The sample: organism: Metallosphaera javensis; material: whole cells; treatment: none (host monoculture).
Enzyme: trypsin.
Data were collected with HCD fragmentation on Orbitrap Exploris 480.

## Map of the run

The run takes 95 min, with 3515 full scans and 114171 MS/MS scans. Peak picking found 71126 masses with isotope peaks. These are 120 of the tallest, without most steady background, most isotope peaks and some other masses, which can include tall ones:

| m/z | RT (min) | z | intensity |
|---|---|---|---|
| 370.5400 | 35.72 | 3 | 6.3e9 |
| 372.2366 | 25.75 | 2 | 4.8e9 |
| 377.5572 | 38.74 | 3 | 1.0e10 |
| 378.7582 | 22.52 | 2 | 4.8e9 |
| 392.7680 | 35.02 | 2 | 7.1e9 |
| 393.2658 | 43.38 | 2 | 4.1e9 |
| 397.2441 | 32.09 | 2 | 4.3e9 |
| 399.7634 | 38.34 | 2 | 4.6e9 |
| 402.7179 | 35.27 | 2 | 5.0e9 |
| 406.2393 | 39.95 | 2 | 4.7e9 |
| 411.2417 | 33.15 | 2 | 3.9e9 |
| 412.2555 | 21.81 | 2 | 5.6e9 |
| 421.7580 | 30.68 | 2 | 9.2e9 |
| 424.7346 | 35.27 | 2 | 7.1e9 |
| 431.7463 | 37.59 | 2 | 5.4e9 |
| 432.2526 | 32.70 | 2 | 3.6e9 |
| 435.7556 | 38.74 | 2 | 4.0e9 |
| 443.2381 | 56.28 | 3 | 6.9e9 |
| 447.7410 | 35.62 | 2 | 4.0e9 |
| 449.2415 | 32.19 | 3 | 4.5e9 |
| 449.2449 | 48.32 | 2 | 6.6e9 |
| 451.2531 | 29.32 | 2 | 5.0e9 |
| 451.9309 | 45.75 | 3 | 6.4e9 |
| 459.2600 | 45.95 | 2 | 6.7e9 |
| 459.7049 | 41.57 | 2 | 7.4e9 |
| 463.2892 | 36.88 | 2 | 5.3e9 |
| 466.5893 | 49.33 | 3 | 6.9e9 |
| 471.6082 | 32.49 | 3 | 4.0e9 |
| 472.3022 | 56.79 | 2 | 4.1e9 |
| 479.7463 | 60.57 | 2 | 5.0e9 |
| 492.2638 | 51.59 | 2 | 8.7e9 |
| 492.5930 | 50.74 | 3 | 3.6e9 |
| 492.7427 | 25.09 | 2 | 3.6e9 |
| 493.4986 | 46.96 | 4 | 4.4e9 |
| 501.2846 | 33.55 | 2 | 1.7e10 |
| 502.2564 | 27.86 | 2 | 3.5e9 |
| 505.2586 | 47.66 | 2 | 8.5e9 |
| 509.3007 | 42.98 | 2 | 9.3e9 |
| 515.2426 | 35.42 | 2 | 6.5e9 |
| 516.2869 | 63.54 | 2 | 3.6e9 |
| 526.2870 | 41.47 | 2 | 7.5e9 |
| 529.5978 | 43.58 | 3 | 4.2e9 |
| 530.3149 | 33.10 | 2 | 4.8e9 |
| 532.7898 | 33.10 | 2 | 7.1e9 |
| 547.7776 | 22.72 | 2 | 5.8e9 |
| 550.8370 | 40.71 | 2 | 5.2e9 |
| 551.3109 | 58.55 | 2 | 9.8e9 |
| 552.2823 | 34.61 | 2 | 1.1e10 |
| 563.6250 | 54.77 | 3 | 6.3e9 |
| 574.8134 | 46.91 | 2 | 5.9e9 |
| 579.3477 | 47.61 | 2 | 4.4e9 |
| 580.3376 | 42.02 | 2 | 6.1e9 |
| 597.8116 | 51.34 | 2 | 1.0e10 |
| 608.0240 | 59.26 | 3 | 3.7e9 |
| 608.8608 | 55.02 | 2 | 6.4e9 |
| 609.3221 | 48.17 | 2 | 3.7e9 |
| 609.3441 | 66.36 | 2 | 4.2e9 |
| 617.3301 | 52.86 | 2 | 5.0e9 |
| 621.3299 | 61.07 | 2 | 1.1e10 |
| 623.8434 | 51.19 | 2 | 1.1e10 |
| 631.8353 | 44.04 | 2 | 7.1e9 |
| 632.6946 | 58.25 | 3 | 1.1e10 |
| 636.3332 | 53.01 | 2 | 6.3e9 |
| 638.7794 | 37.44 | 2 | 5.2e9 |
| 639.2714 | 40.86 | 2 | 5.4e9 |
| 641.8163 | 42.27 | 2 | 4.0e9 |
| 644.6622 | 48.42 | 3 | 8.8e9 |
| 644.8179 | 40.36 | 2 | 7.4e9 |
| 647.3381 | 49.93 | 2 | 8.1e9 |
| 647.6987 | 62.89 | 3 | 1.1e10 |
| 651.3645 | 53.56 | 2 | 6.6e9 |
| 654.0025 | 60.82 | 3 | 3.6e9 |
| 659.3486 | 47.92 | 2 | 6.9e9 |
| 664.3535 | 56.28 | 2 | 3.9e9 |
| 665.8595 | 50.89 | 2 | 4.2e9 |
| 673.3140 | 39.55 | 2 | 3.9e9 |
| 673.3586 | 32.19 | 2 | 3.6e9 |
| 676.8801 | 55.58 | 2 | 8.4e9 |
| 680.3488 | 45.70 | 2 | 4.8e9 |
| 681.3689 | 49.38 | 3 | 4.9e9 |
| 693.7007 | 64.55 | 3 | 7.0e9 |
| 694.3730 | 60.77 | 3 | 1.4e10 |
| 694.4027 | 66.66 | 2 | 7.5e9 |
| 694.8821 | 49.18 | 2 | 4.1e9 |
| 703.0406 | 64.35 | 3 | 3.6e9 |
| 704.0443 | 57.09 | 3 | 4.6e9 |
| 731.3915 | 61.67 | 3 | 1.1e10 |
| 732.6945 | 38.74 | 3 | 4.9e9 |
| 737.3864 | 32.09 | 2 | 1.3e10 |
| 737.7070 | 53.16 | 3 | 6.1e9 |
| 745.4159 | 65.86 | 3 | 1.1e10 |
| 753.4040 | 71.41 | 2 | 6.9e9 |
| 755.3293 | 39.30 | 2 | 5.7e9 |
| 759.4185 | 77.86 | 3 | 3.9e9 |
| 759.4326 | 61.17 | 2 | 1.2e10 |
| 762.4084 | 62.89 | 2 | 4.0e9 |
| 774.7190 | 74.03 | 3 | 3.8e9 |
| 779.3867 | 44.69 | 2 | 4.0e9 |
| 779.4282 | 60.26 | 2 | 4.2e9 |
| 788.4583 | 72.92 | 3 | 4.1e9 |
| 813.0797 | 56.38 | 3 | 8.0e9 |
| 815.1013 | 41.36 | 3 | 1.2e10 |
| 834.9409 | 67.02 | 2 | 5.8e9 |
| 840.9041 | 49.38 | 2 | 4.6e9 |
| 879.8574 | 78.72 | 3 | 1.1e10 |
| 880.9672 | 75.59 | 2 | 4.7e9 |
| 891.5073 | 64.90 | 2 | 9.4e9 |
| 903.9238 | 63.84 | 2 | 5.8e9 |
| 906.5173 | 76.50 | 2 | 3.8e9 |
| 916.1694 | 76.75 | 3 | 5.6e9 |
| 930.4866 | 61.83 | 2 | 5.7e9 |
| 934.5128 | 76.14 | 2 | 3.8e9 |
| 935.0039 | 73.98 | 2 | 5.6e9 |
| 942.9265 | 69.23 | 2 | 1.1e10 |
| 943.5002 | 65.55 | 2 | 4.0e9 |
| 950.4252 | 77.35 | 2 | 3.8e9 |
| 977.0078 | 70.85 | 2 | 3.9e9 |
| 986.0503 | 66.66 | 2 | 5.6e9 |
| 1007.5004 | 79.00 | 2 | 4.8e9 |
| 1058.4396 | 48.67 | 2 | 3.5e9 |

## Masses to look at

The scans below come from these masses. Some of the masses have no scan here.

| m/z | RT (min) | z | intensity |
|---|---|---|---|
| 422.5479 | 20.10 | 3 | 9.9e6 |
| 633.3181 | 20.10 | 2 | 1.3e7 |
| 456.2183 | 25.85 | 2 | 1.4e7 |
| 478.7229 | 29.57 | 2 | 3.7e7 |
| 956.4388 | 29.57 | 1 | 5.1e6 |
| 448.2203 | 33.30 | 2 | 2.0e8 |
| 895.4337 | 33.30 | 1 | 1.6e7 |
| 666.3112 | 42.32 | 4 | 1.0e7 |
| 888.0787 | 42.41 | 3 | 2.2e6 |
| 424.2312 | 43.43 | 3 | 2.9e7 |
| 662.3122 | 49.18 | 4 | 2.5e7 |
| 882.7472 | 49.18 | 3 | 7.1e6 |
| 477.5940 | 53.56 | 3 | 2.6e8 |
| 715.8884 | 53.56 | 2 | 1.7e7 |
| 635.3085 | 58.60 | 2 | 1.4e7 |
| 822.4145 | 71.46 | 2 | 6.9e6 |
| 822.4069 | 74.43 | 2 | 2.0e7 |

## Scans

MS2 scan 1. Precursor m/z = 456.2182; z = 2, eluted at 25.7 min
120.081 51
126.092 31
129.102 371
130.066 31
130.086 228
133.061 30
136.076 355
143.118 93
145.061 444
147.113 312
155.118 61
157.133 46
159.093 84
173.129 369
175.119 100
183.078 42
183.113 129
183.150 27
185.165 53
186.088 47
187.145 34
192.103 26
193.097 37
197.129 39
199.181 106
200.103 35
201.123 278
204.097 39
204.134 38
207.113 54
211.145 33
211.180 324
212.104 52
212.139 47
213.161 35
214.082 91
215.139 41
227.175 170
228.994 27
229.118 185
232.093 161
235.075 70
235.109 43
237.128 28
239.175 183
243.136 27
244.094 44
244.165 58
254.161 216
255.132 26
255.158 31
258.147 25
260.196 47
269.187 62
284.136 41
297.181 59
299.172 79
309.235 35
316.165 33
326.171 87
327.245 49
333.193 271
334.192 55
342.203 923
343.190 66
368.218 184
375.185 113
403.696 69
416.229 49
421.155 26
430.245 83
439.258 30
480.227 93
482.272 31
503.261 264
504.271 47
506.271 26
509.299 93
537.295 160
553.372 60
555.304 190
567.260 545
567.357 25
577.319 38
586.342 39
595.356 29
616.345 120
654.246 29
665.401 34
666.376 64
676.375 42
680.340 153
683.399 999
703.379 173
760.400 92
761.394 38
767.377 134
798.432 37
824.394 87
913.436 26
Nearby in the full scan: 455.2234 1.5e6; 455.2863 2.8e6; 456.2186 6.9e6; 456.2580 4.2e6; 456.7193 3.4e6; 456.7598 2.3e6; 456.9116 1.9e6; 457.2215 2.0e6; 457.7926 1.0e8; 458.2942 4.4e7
Candidate: SGSLSM(ox)WK
Assignment confidence: near certain
Close rivals: none found
Peak assignments: y4 (567.260); b2 (145.061); y1-H2O (129.102); y1 (147.113); y2 (333.193); y4-CH4SO (503.261); y1-NH3 (130.086); y6-CH4SO (703.379); b3 (232.093); y5 (680.340); y6 (767.377); y5-CH4SO (616.345); y6-H2O(2+) (375.185); y3 (480.227); y7-CH4SO (760.400); b3-H2O (214.082); y7 (824.394); Imm-W (159.093); y7-H2O(2+) (403.696); y3-CH4SO (416.229); y4(2+) (284.136); a3 (204.097); y2-NH3 (316.165); int. SM(ox)W (421.155); int. GSL (258.147)

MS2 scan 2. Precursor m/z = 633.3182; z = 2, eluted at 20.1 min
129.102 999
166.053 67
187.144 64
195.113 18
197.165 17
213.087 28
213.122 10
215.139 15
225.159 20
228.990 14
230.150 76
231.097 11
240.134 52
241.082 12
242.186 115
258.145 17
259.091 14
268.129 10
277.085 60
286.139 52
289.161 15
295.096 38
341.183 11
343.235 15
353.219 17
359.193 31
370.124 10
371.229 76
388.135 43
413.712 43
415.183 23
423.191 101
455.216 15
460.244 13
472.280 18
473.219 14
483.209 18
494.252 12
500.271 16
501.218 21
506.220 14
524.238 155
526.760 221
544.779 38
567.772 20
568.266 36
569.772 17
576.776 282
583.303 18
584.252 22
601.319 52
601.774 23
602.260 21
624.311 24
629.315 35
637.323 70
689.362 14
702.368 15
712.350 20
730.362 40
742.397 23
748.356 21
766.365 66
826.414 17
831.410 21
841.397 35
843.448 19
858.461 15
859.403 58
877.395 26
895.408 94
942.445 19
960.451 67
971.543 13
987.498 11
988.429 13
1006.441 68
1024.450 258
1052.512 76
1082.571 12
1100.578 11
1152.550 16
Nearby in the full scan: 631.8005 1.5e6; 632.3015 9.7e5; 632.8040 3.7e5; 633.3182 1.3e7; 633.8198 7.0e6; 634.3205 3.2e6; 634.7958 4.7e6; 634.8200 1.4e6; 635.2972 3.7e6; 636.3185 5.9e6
Candidate: IKEEEITKEM(ox)
Assignment confidence: near certain
Close rivals: none found
Peak assignments: y9(2+) (576.776); y8 (1024.450); y4 (524.238); b2 (242.186); y3 (423.191); y7 (895.408); int. TK (230.150); b3 (371.229); y5 (637.323); y8-H2O (1006.441); y8-CH4SO (960.451); y1 (166.053); y6 (766.365); int. IT-CO (187.144); y2-H2O (277.085); int. KE-H2O (240.134); a5 (601.319); b7-NH3(2+) (413.712); int. EEE (388.135); y2 (295.096); y9-CH4SO(2+) (544.779); y9-NH3(2+) (568.266); b5 (629.315); y3-CH4SO (359.193); y7-H2O (877.395); precursor-H2O(2+) (624.311); b6 (742.397); y6-H2O (748.356); y7-CH4SO (831.410); int. EEEI (501.218); y9-H2O(2+) (567.772); b2-NH3 (225.159); b7 (843.448); a4 (472.280); b3-H2O (353.219); b7-NH3 (826.414); int. KE (258.145); y9 (1152.550); b4 (500.271); int. IT (215.139); y6-CH4SO (702.368); a3 (343.235); int. EE (259.091); b8 (971.543); y4-CH4SO (460.244); b9-H2O (1082.571); int. EE-H2O (241.082); y2-CH4SO (231.097); b9 (1100.578); int. EEE-H2O (370.124)

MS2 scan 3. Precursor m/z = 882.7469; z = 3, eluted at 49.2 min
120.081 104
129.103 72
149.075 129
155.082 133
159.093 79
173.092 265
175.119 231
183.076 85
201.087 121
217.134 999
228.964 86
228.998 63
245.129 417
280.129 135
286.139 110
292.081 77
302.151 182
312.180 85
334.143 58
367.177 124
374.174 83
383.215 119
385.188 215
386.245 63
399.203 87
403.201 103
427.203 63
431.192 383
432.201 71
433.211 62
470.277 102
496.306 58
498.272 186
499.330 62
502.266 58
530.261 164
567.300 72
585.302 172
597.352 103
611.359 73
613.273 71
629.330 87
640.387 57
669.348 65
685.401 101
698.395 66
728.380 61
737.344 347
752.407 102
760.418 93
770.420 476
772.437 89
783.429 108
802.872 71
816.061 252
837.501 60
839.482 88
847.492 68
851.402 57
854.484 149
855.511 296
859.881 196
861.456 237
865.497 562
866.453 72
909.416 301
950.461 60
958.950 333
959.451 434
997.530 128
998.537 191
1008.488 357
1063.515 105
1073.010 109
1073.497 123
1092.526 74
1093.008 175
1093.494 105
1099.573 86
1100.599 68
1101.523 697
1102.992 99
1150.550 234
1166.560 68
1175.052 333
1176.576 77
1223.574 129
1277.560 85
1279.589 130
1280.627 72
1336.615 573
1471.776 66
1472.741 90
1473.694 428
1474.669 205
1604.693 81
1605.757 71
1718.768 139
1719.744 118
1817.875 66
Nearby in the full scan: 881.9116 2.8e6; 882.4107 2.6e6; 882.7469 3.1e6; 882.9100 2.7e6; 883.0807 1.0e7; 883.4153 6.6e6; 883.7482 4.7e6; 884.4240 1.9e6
Candidate: EAPFGEVVVNMHGESSDTYTLAHR
Assignment confidence: near certain
Close rivals: none found
Peak assignments: int. PF-CO (217.134); y20(2+) (1101.523); y12 (1336.615); y8-NH3 (959.451); y13 (1473.694); int. PF (245.129); int. PFGE (431.192); y18(2+) (1008.488); y13(2+) (737.344); y21(2+) (1175.052); y17(2+) (958.950); y16(2+) (909.416); a2 (173.092); y7 (861.456); y10 (1150.550); y1 (175.119); y15(2+) (859.881); int. PFG (302.151); y20-NH3(2+) (1093.008); int. PFGEV (530.261); y15 (1718.768); b3-H2O (280.129); y11 (1279.589); y22(2+) (1223.574); b2 (201.087); y3 (383.215); int. GEV (286.139); y19(2+) (1073.010); y9 (1063.515); Imm-F (120.081); y5 (597.352); y6 (760.418); int. PFGEVV (629.330); b2-H2O (183.076); y2 (312.180); y14 (1604.693); y20-H2O(2+) (1092.526); b6-H2O (613.273); y14(2+) (802.872); y21-NH3(2+) (1166.560); b4-H2O (427.203); int. FGEV (433.211); int. FGE (334.143); y4 (496.306)

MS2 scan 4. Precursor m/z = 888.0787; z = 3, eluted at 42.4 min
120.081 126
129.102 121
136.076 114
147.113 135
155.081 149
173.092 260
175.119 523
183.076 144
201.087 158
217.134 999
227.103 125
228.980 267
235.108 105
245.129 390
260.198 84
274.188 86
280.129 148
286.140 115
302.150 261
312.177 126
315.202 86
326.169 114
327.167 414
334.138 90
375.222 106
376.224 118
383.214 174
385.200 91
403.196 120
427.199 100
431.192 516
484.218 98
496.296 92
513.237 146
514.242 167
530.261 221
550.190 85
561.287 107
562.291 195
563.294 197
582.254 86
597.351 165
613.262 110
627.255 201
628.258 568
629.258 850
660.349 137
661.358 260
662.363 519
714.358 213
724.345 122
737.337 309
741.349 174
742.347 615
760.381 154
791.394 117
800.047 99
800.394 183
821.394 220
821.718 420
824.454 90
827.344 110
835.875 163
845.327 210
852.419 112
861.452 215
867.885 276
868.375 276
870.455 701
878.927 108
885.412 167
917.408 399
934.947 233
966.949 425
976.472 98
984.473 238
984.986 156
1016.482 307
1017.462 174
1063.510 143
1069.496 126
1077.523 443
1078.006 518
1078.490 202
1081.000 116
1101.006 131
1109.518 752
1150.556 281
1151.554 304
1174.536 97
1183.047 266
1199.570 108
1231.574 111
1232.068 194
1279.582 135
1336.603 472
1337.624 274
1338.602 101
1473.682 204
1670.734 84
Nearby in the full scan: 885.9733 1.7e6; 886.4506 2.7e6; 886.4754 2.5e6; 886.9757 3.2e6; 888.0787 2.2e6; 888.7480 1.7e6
Against scan 3, this peptide measures about 16.00 Da heavier. Recurring here: that scan's y5, y7, y9, y10, y11, y12, y13 and y13(2+). Moved by the same mass, divided by the ion's charge: scan 3's y15(2+) to 867.885, y16(2+) to 917.408, y17(2+) to 966.949, y18(2+) to 1016.482, y19(2+) to 1081.000.
Candidate: EAPFGEVVVNM(ox)HGESSDTYTLAHR
Assignment confidence: near certain
Close rivals: none found
Peak assignments: y20(2+) (1109.518); y1 (175.119); int. PFGE (431.192); y12 (1336.603); y17(2+) (966.949); y16(2+) (917.408); y13(2+) (737.337); y18(2+) (1016.482); y10 13C (1151.554); y10 (1150.556); y15(2+) (867.885); y21(2+) (1183.047); int. PFG (302.150); a2 (173.092); y17-CH4SO(2+) (934.947); int. PFGEV (530.261); y7 (861.452); y13 (1473.682); y22(2+) 13C (1232.068); y3 (383.214); y16-CH4SO(2+) (885.412); y5 (597.351); y15-CH4SO(2+) (835.875); b2 (201.087); b3-H2O (280.129); b2-H2O (183.076); y9 (1063.510); y11 (1279.582); y20-NH3(2+) (1101.006); Imm-F (120.081); y2 (312.177); y19(2+) (1081.000); int. GEV (286.140); Imm-Y (136.076); y22(2+) (1231.574); b6-H2O (613.262); y22-CH4SO(2+) (1199.570); b4-H2O (427.199); b5-H2O (484.218); y8 (976.472); y21-NH3(2+) (1174.536); y4 (496.296); int. FGE (334.138)

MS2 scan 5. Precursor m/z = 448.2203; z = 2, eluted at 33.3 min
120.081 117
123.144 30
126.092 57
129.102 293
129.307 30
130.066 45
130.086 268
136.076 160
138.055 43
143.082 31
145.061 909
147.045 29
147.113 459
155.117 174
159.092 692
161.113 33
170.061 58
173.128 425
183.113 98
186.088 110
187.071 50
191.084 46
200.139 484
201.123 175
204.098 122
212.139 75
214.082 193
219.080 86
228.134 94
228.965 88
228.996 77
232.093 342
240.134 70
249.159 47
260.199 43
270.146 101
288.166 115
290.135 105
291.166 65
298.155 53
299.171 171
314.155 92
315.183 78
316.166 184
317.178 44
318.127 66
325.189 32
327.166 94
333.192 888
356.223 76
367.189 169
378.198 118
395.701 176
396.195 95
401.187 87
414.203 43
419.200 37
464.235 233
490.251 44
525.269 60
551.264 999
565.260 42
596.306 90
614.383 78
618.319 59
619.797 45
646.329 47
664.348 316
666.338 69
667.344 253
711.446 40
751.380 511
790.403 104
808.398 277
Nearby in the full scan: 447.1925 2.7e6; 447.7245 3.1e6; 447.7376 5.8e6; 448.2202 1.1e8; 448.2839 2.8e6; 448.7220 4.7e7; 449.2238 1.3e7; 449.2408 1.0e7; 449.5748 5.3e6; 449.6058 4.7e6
Relative to scan 1, this peptide measures about 16.00 Da lighter. Recurring here: that scan's b2, b3, y1 and y2. Moved by the same mass: that scan's y3 to 464.235, y4 to 551.264, y5 to 664.348, y6 to 751.380, y7 to 808.398.
Candidate: SGSLSMWK
Assignment confidence: near certain
Close rivals: none found
Peak assignments: y4 (551.264); b2 (145.061); y2 (333.192); Imm-W (159.092); y6 (751.380); y1 (147.113); int. SL-CO (173.128); b3 (232.093); y5 (664.348); y1-H2O (129.102); y7 (808.398); y1-NH3 (130.086); y3 (464.235); b3-H2O (214.082); y2-NH3 (316.166); y7-H2O(2+) (395.701); int. SL (201.123); y6-H2O(2+) (367.189); a3 (204.098); int. MW-CO (290.135); int. SL-H2O (183.113); y7-NH3(2+) (396.195); b4-H2O (327.166); int. SM (219.080); y2-H2O (315.183); int. MW (318.127); int. SM-CO (191.084); b5-H2O (414.203)

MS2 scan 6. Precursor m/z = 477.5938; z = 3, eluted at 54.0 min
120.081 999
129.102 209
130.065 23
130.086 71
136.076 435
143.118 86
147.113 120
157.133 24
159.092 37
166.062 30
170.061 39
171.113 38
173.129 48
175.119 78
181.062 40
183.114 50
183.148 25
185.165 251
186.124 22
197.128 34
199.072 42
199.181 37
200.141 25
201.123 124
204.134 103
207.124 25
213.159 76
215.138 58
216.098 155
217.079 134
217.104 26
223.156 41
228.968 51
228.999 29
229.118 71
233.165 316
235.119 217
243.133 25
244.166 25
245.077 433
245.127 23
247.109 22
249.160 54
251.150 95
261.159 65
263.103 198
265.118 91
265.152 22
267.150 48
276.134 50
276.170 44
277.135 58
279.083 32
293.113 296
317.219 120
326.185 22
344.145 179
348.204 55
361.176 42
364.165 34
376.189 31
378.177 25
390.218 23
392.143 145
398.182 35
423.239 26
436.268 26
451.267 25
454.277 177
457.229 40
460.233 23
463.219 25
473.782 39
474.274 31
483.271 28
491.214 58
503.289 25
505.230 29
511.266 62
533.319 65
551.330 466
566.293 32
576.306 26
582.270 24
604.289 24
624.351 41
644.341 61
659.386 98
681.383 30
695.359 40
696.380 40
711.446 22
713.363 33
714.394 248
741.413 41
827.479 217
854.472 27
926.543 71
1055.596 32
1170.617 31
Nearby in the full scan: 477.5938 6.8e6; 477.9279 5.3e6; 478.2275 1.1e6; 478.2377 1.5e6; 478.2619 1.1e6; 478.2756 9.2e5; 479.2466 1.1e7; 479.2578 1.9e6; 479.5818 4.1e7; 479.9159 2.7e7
Candidate: unassigned

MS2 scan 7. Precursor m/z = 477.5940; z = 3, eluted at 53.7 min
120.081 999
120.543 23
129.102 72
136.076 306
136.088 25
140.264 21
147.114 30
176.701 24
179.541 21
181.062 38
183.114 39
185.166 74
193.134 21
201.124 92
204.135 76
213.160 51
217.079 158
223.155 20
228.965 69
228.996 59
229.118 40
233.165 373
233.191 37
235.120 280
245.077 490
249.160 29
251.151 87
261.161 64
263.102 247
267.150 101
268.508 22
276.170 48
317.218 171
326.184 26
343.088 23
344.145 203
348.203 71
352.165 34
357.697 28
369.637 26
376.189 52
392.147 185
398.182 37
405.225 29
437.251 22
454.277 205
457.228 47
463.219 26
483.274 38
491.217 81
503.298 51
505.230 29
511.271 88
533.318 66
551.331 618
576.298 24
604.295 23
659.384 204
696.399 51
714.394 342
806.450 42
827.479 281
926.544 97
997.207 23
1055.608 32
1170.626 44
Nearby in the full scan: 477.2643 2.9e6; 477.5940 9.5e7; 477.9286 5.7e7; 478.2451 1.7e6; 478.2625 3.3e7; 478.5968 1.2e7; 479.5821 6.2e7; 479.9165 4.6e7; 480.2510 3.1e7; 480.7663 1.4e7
Candidate: unassigned

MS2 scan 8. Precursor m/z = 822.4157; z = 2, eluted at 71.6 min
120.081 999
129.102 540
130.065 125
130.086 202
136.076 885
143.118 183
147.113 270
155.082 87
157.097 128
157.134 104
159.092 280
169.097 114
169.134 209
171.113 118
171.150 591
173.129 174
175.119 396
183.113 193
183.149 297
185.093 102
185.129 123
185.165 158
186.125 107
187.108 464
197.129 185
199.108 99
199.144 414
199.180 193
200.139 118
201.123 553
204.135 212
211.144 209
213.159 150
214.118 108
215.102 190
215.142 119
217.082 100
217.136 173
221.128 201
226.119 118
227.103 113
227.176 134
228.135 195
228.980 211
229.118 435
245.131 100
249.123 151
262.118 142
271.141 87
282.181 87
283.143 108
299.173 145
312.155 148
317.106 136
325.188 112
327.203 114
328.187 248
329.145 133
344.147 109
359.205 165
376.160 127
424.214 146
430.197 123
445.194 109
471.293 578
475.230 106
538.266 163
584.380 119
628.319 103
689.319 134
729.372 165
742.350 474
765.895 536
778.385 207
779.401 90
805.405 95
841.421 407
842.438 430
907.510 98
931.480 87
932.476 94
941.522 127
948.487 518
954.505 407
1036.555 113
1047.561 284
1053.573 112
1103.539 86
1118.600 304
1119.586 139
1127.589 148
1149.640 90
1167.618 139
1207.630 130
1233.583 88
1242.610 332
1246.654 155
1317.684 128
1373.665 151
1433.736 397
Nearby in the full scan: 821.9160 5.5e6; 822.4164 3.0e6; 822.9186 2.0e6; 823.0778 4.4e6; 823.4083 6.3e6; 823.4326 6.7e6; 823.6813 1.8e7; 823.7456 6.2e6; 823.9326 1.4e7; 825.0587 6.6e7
Candidate: DVGGFNVIVGFNGYGK picked at isotope +1
Assignment confidence: near certain
Close rivals: none found
Peak assignments: Imm-F (120.081); Imm-Y (136.076); y1-H2O (129.102); y7 (742.350); a2 (187.108); y8 (841.421); y9 (954.505); y1 (147.113); y2 (204.135); y1-NH3 (130.086); b2 (215.102); y5 (538.266); y4 (424.214); int. GGF (262.118); y11 (1167.618); b7 (689.319); b4 (329.145); int. GGFN (376.160); int. NVI (327.203); y10-NH3 (1036.555); y10 (1053.573); int. VGG (214.118); y2-H2O (186.125)

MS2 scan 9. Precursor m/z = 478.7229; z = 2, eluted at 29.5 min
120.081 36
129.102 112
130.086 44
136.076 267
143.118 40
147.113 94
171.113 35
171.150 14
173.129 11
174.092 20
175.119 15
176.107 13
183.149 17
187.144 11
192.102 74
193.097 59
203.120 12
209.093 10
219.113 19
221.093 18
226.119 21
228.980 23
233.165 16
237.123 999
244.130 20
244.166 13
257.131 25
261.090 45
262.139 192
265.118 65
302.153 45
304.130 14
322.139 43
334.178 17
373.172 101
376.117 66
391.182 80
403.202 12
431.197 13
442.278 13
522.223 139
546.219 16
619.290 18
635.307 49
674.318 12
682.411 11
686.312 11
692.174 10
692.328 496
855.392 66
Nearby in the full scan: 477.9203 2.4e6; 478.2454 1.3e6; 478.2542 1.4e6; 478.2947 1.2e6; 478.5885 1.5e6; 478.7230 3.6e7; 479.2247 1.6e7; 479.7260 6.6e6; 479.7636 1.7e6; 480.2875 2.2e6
Candidate: TYGLMEDK
Assignment confidence: near certain
Close rivals: none found
Peak assignments: a2 (237.123); y6 (692.328); Imm-Y (136.076); y2 (262.139); y4 (522.223); y1-H2O (129.102); y3-H2O (373.172); y1 (147.113); y3 (391.182); y7 (855.392); int. MED (376.117); b2 (265.118); int. YG-CO (193.097); y5 (635.307); int. ME (261.090); int. GLM (302.153); y1-NH3 (130.086); b3 (322.139); int. GL-CO (143.118); int. GL (171.113); y2-H2O (244.130); int. YG (221.093); int. YGL (334.178); b3-H2O (304.130); int. GLME (431.197); y6-H2O (674.318)

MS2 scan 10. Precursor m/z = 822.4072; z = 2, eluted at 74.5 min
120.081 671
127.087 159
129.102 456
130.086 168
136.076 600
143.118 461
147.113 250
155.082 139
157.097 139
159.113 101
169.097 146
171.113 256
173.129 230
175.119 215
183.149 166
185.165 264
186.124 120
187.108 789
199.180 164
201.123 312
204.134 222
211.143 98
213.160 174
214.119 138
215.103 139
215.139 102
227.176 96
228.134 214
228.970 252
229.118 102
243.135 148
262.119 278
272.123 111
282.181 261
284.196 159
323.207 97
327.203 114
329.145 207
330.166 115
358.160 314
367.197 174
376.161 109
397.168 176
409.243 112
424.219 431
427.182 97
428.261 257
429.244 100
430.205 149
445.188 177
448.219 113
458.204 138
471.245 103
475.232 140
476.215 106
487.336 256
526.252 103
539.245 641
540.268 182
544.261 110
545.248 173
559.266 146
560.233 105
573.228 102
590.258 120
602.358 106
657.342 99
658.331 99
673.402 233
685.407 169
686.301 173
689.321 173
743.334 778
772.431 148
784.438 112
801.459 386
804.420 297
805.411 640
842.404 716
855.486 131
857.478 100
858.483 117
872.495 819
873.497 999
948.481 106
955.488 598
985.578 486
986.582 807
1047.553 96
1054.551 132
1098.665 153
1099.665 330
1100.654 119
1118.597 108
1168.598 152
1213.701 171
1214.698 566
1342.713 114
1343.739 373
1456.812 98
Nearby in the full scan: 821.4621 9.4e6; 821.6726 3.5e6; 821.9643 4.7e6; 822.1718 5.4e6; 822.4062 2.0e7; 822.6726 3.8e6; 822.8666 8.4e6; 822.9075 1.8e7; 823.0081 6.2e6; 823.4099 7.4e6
Candidate: DVGGFNVIVGFN(deam)GYGK
Assignment confidence: near certain
Close rivals: none found
Peak assignments: a2 (187.108); y7 (743.334); y8 (842.404); Imm-F (120.081); y5 (539.245); Imm-Y (136.076); y9 (955.488); y1-H2O (129.102); y4 (424.219); int. GGF (262.119); y1 (147.113); y2 (204.134); b4 (329.145); y3 (367.197); b7 (689.321); y1-NH3 (130.086); y11 (1168.598); b2 (215.103); int. VGG (214.119); b5-H2O (458.204); y10 (1054.551); y2-H2O (186.124); b6 (590.258); int. NVI (327.203); a5 (448.219); b3 (272.123); int. GGFN (376.161); b5 (476.215); b6-NH3 (573.228); y12(2+) (658.331)

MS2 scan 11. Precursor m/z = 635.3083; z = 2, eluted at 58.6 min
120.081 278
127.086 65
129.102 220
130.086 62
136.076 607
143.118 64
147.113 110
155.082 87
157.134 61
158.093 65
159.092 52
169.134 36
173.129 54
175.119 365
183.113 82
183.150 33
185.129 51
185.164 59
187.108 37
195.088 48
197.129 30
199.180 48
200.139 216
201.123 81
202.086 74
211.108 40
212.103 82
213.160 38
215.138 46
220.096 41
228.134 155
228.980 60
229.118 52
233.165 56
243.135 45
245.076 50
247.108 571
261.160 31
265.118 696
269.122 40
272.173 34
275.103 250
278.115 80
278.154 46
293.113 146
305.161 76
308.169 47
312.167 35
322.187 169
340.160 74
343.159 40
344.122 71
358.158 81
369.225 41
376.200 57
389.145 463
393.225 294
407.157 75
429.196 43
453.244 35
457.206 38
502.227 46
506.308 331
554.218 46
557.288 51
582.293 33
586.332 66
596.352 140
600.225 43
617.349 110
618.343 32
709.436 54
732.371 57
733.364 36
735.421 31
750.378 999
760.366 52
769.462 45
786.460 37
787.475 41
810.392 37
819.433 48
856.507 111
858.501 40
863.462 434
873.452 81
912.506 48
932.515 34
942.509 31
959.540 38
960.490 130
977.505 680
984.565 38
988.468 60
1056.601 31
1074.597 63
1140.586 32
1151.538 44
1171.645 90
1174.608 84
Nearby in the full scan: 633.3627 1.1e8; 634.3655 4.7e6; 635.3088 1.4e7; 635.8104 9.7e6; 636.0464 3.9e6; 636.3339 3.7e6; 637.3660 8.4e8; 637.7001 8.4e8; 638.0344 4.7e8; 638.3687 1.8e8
Candidate: EYNLDELAFR
Assignment confidence: near certain
Close rivals: none found
Peak assignments: y6 (750.378); a2 (265.118); y8 (977.505); Imm-Y (136.076); b3-H2O (389.145); y7 (863.462); y1 (175.119); y4 (506.308); y3 (393.225); Imm-F (120.081); b2-H2O (275.103); int. NL-CO (200.139); y2 (322.187); int. NL (228.134); b2 (293.113); int. LDE (358.158); int. LD-CO (201.123); int. YN (278.115); y2-NH3 (305.161); b3 (407.157); y1-NH3 (158.093); int. LA-CO (157.134); y6-H2O (732.371); y3-NH3 (376.200); int. LD (229.118); int. LA (185.129); int. DE (245.076); int. EL-CO (215.138); b4-H2O (502.227); int. EL (243.135); int. DELA (429.196); int. NLD (343.159)

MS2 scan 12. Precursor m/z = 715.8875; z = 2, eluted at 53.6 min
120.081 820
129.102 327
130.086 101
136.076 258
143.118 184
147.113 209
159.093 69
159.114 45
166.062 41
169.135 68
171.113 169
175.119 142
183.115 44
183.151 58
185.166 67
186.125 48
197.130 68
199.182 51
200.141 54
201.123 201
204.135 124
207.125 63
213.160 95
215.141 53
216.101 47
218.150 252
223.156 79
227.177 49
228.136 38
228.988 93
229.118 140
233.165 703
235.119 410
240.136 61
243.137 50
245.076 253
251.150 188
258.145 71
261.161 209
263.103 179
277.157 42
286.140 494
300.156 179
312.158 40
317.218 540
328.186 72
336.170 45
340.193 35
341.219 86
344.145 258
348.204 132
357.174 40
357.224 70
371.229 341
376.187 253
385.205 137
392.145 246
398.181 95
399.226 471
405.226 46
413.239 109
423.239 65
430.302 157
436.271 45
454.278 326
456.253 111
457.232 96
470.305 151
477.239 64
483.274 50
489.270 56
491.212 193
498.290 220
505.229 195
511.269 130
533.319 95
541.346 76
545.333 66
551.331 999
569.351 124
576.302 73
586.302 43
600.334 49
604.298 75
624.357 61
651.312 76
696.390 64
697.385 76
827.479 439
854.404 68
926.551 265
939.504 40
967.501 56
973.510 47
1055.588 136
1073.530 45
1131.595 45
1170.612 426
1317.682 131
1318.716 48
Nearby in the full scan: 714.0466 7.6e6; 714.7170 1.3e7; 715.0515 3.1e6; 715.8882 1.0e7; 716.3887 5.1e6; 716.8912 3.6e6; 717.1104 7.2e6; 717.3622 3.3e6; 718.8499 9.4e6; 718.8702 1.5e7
Candidate: no confident match

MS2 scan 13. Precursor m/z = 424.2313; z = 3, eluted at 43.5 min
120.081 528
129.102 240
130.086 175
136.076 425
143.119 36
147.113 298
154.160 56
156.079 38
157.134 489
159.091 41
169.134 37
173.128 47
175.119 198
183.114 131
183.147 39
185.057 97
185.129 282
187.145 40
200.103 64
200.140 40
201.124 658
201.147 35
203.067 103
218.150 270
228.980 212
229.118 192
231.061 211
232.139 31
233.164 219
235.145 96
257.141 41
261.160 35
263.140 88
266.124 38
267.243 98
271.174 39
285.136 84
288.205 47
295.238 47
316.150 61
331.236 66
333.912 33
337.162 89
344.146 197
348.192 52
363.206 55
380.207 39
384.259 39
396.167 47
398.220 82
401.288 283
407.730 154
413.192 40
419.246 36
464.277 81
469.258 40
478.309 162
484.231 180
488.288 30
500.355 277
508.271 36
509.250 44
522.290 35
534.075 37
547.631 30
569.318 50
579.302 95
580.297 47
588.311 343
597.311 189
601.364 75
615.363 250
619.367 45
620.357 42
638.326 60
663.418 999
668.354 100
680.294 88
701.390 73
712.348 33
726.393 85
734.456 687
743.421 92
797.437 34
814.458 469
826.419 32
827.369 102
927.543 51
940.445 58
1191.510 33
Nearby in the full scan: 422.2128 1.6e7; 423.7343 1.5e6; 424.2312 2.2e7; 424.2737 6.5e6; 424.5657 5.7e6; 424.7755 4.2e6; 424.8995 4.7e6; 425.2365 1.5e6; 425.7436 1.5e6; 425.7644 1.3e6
Candidate: IDDIAQHFLAK
Assignment confidence: near certain
Close rivals: none found
Peak assignments: a2 (201.124); Imm-F (120.081); y7 (814.458); y1 (147.113); y2 (218.150); y5 (615.363); y1-H2O (129.102); b3 (344.146); b2 (229.118); int. AQHF (484.231); y1-NH3 (130.086); y4 (478.309); y7(2+) (407.730); y10(2+) (579.302); y6 (743.421); int. AQH (337.162); y6-NH3 (726.393); int. HFL (398.220); y8(2+) (464.277); y3 (331.236); a3 (316.150); b8 (940.445); y9(3+) (348.192); y8 (927.543); int. HFLA (469.258); y2-H2O (200.140); int. QHF (413.192); y7-NH3 (797.437)

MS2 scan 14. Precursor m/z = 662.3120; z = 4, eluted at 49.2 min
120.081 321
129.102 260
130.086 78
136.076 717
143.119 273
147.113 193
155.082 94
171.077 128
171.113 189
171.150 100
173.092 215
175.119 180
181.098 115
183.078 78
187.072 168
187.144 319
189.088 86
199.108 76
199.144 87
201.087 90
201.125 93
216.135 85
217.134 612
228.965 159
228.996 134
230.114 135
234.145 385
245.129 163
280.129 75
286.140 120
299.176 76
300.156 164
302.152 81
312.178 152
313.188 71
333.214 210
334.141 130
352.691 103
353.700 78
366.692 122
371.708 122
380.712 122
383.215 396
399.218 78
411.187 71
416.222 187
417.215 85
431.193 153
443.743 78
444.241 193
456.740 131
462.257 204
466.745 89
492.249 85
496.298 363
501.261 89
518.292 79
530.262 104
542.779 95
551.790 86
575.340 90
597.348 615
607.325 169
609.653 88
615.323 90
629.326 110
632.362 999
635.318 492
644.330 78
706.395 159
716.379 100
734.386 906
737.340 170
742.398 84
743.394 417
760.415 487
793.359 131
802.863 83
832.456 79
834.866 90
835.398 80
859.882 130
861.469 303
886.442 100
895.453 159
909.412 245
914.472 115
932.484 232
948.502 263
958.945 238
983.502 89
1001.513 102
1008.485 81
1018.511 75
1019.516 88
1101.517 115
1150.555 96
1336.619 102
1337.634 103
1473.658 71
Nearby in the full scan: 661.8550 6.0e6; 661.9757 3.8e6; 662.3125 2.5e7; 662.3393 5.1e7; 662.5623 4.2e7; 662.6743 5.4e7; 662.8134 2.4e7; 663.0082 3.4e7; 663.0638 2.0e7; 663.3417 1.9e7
Same neutral mass as scan 3, at another charge and at about the same time. Shared peaks include scan 3's y12, y13(2+), y14(2+), y15(2+), y16(2+), y17(2+), y18(2+) and y20(2+).
Candidate: EAPFGEVVVNMHGESSDTYTLAHR
Assignment confidence: near certain
Close rivals: none found
Peak assignments: Imm-Y (136.076); y5 (597.348); y6 (760.415); y6-NH3 (743.394); y3 (383.215); y4 (496.298); Imm-F (120.081); y7 (861.469); y16(2+) (909.412); y17(2+) (958.945); a2 (173.092); y1 (175.119); y13(2+) (737.340); int. PFGE (431.193); y2 (312.178); int. FGE (334.141); y15(2+) (859.882); y6-H2O(2+) (371.708); y6(2+) (380.712); int. GEV (286.140); y20(2+) (1101.517); int. PFGEVV (629.326); int. PFGEV (530.262); y12 (1336.619); y10 (1150.555); b2 (201.087); y6-H2O (742.398); y14(2+) (802.863); int. PFG (302.152); y18(2+) (1008.485); b2-H2O (183.078); y5(2+) (299.176); b3-H2O (280.129); y13 (1473.658); int. VVN (313.188)

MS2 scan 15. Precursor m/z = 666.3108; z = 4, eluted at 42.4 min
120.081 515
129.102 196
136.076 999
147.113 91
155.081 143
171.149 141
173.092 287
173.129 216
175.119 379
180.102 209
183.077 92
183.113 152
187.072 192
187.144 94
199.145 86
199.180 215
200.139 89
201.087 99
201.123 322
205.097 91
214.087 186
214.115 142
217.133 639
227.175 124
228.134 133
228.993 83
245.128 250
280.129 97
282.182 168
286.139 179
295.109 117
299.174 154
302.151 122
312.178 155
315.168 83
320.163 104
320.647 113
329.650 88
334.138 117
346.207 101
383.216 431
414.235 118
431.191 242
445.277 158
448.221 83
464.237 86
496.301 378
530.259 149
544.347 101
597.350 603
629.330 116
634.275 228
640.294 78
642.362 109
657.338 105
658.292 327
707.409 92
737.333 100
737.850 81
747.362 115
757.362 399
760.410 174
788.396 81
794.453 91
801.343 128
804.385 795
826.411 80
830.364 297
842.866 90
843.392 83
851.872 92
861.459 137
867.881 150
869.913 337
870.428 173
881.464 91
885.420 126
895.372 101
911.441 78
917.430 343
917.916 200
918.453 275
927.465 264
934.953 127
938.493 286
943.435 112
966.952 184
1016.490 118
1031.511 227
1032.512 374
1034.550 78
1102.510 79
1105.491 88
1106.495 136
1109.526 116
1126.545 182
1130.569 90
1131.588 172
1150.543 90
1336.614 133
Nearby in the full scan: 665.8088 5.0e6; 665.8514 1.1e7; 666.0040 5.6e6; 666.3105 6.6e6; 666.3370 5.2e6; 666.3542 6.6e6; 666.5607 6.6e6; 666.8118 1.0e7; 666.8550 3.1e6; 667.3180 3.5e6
The same neutral mass as scan 4, at another charge and at about the same time. Recurring here: that scan's y7, y10, y12, y13(2+), y15(2+), y17(2+), y18(2+) and y20(2+).
Candidate: EAPFGEVVVNM(ox)HGESSDTYTLAHR
Assignment confidence: near certain
Close rivals: none found
Peak assignments: Imm-Y (136.076); y5 (597.350); Imm-F (120.081); y3 (383.216); y1 (175.119); y4 (496.301); y16(2+) (917.430); a2 (173.092); int. PFGE (431.191); y17(2+) (966.952); int. GEV (286.139); y6 (760.410); y2 (312.178); y5(2+) (299.174); y15(2+) (867.881); int. PFGEV (530.259); y7 (861.459); y12 (1336.614); y17-CH4SO(2+) (934.953); y16-CH4SO(2+) (885.420); int. PFG (302.151); y18(2+) (1016.490); int. FGE (334.138); y20(2+) (1109.526); int. PFGEVV (629.330); y13(2+) (737.333); b2 (201.087); b3-H2O (280.129); b2-H2O (183.077); y10 (1150.543); y11(2+) (640.294)
Likely interfering peptide: HYQTQVLGM(ox)GASYVVQAK [z=3] - y1 (147.113); y3 (346.207); y4 (445.277); y5 (544.347); b5 (658.292); y6 (707.409); b6 (757.362); b8 (927.465)

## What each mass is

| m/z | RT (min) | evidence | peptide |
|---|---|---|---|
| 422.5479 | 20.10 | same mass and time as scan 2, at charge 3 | IKEEEITKEM(ox) |
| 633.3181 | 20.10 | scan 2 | IKEEEITKEM(ox) |
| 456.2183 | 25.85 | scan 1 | SGSLSM(ox)WK |
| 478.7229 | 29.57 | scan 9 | TYGLMEDK |
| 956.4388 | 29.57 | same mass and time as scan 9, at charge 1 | TYGLMEDK |
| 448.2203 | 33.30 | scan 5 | SGSLSMWK |
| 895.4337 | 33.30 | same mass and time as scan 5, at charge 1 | SGSLSMWK |
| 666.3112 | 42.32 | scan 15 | EAPFGEVVVNM(ox)HGESSDTYTLAHR |
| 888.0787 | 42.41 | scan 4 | EAPFGEVVVNM(ox)HGESSDTYTLAHR |
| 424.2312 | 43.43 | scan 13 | IDDIAQHFLAK |
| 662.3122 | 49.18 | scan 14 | EAPFGEVVVNMHGESSDTYTLAHR |
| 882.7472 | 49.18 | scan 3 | EAPFGEVVVNMHGESSDTYTLAHR |
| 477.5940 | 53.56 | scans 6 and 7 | no label |
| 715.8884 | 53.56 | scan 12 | no label |
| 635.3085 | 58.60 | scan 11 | EYNLDELAFR |
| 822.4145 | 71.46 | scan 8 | DVGGFNVIVGFNGYGK picked at isotope +1 |
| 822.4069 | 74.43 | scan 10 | DVGGFNVIVGFN(deam)GYGK |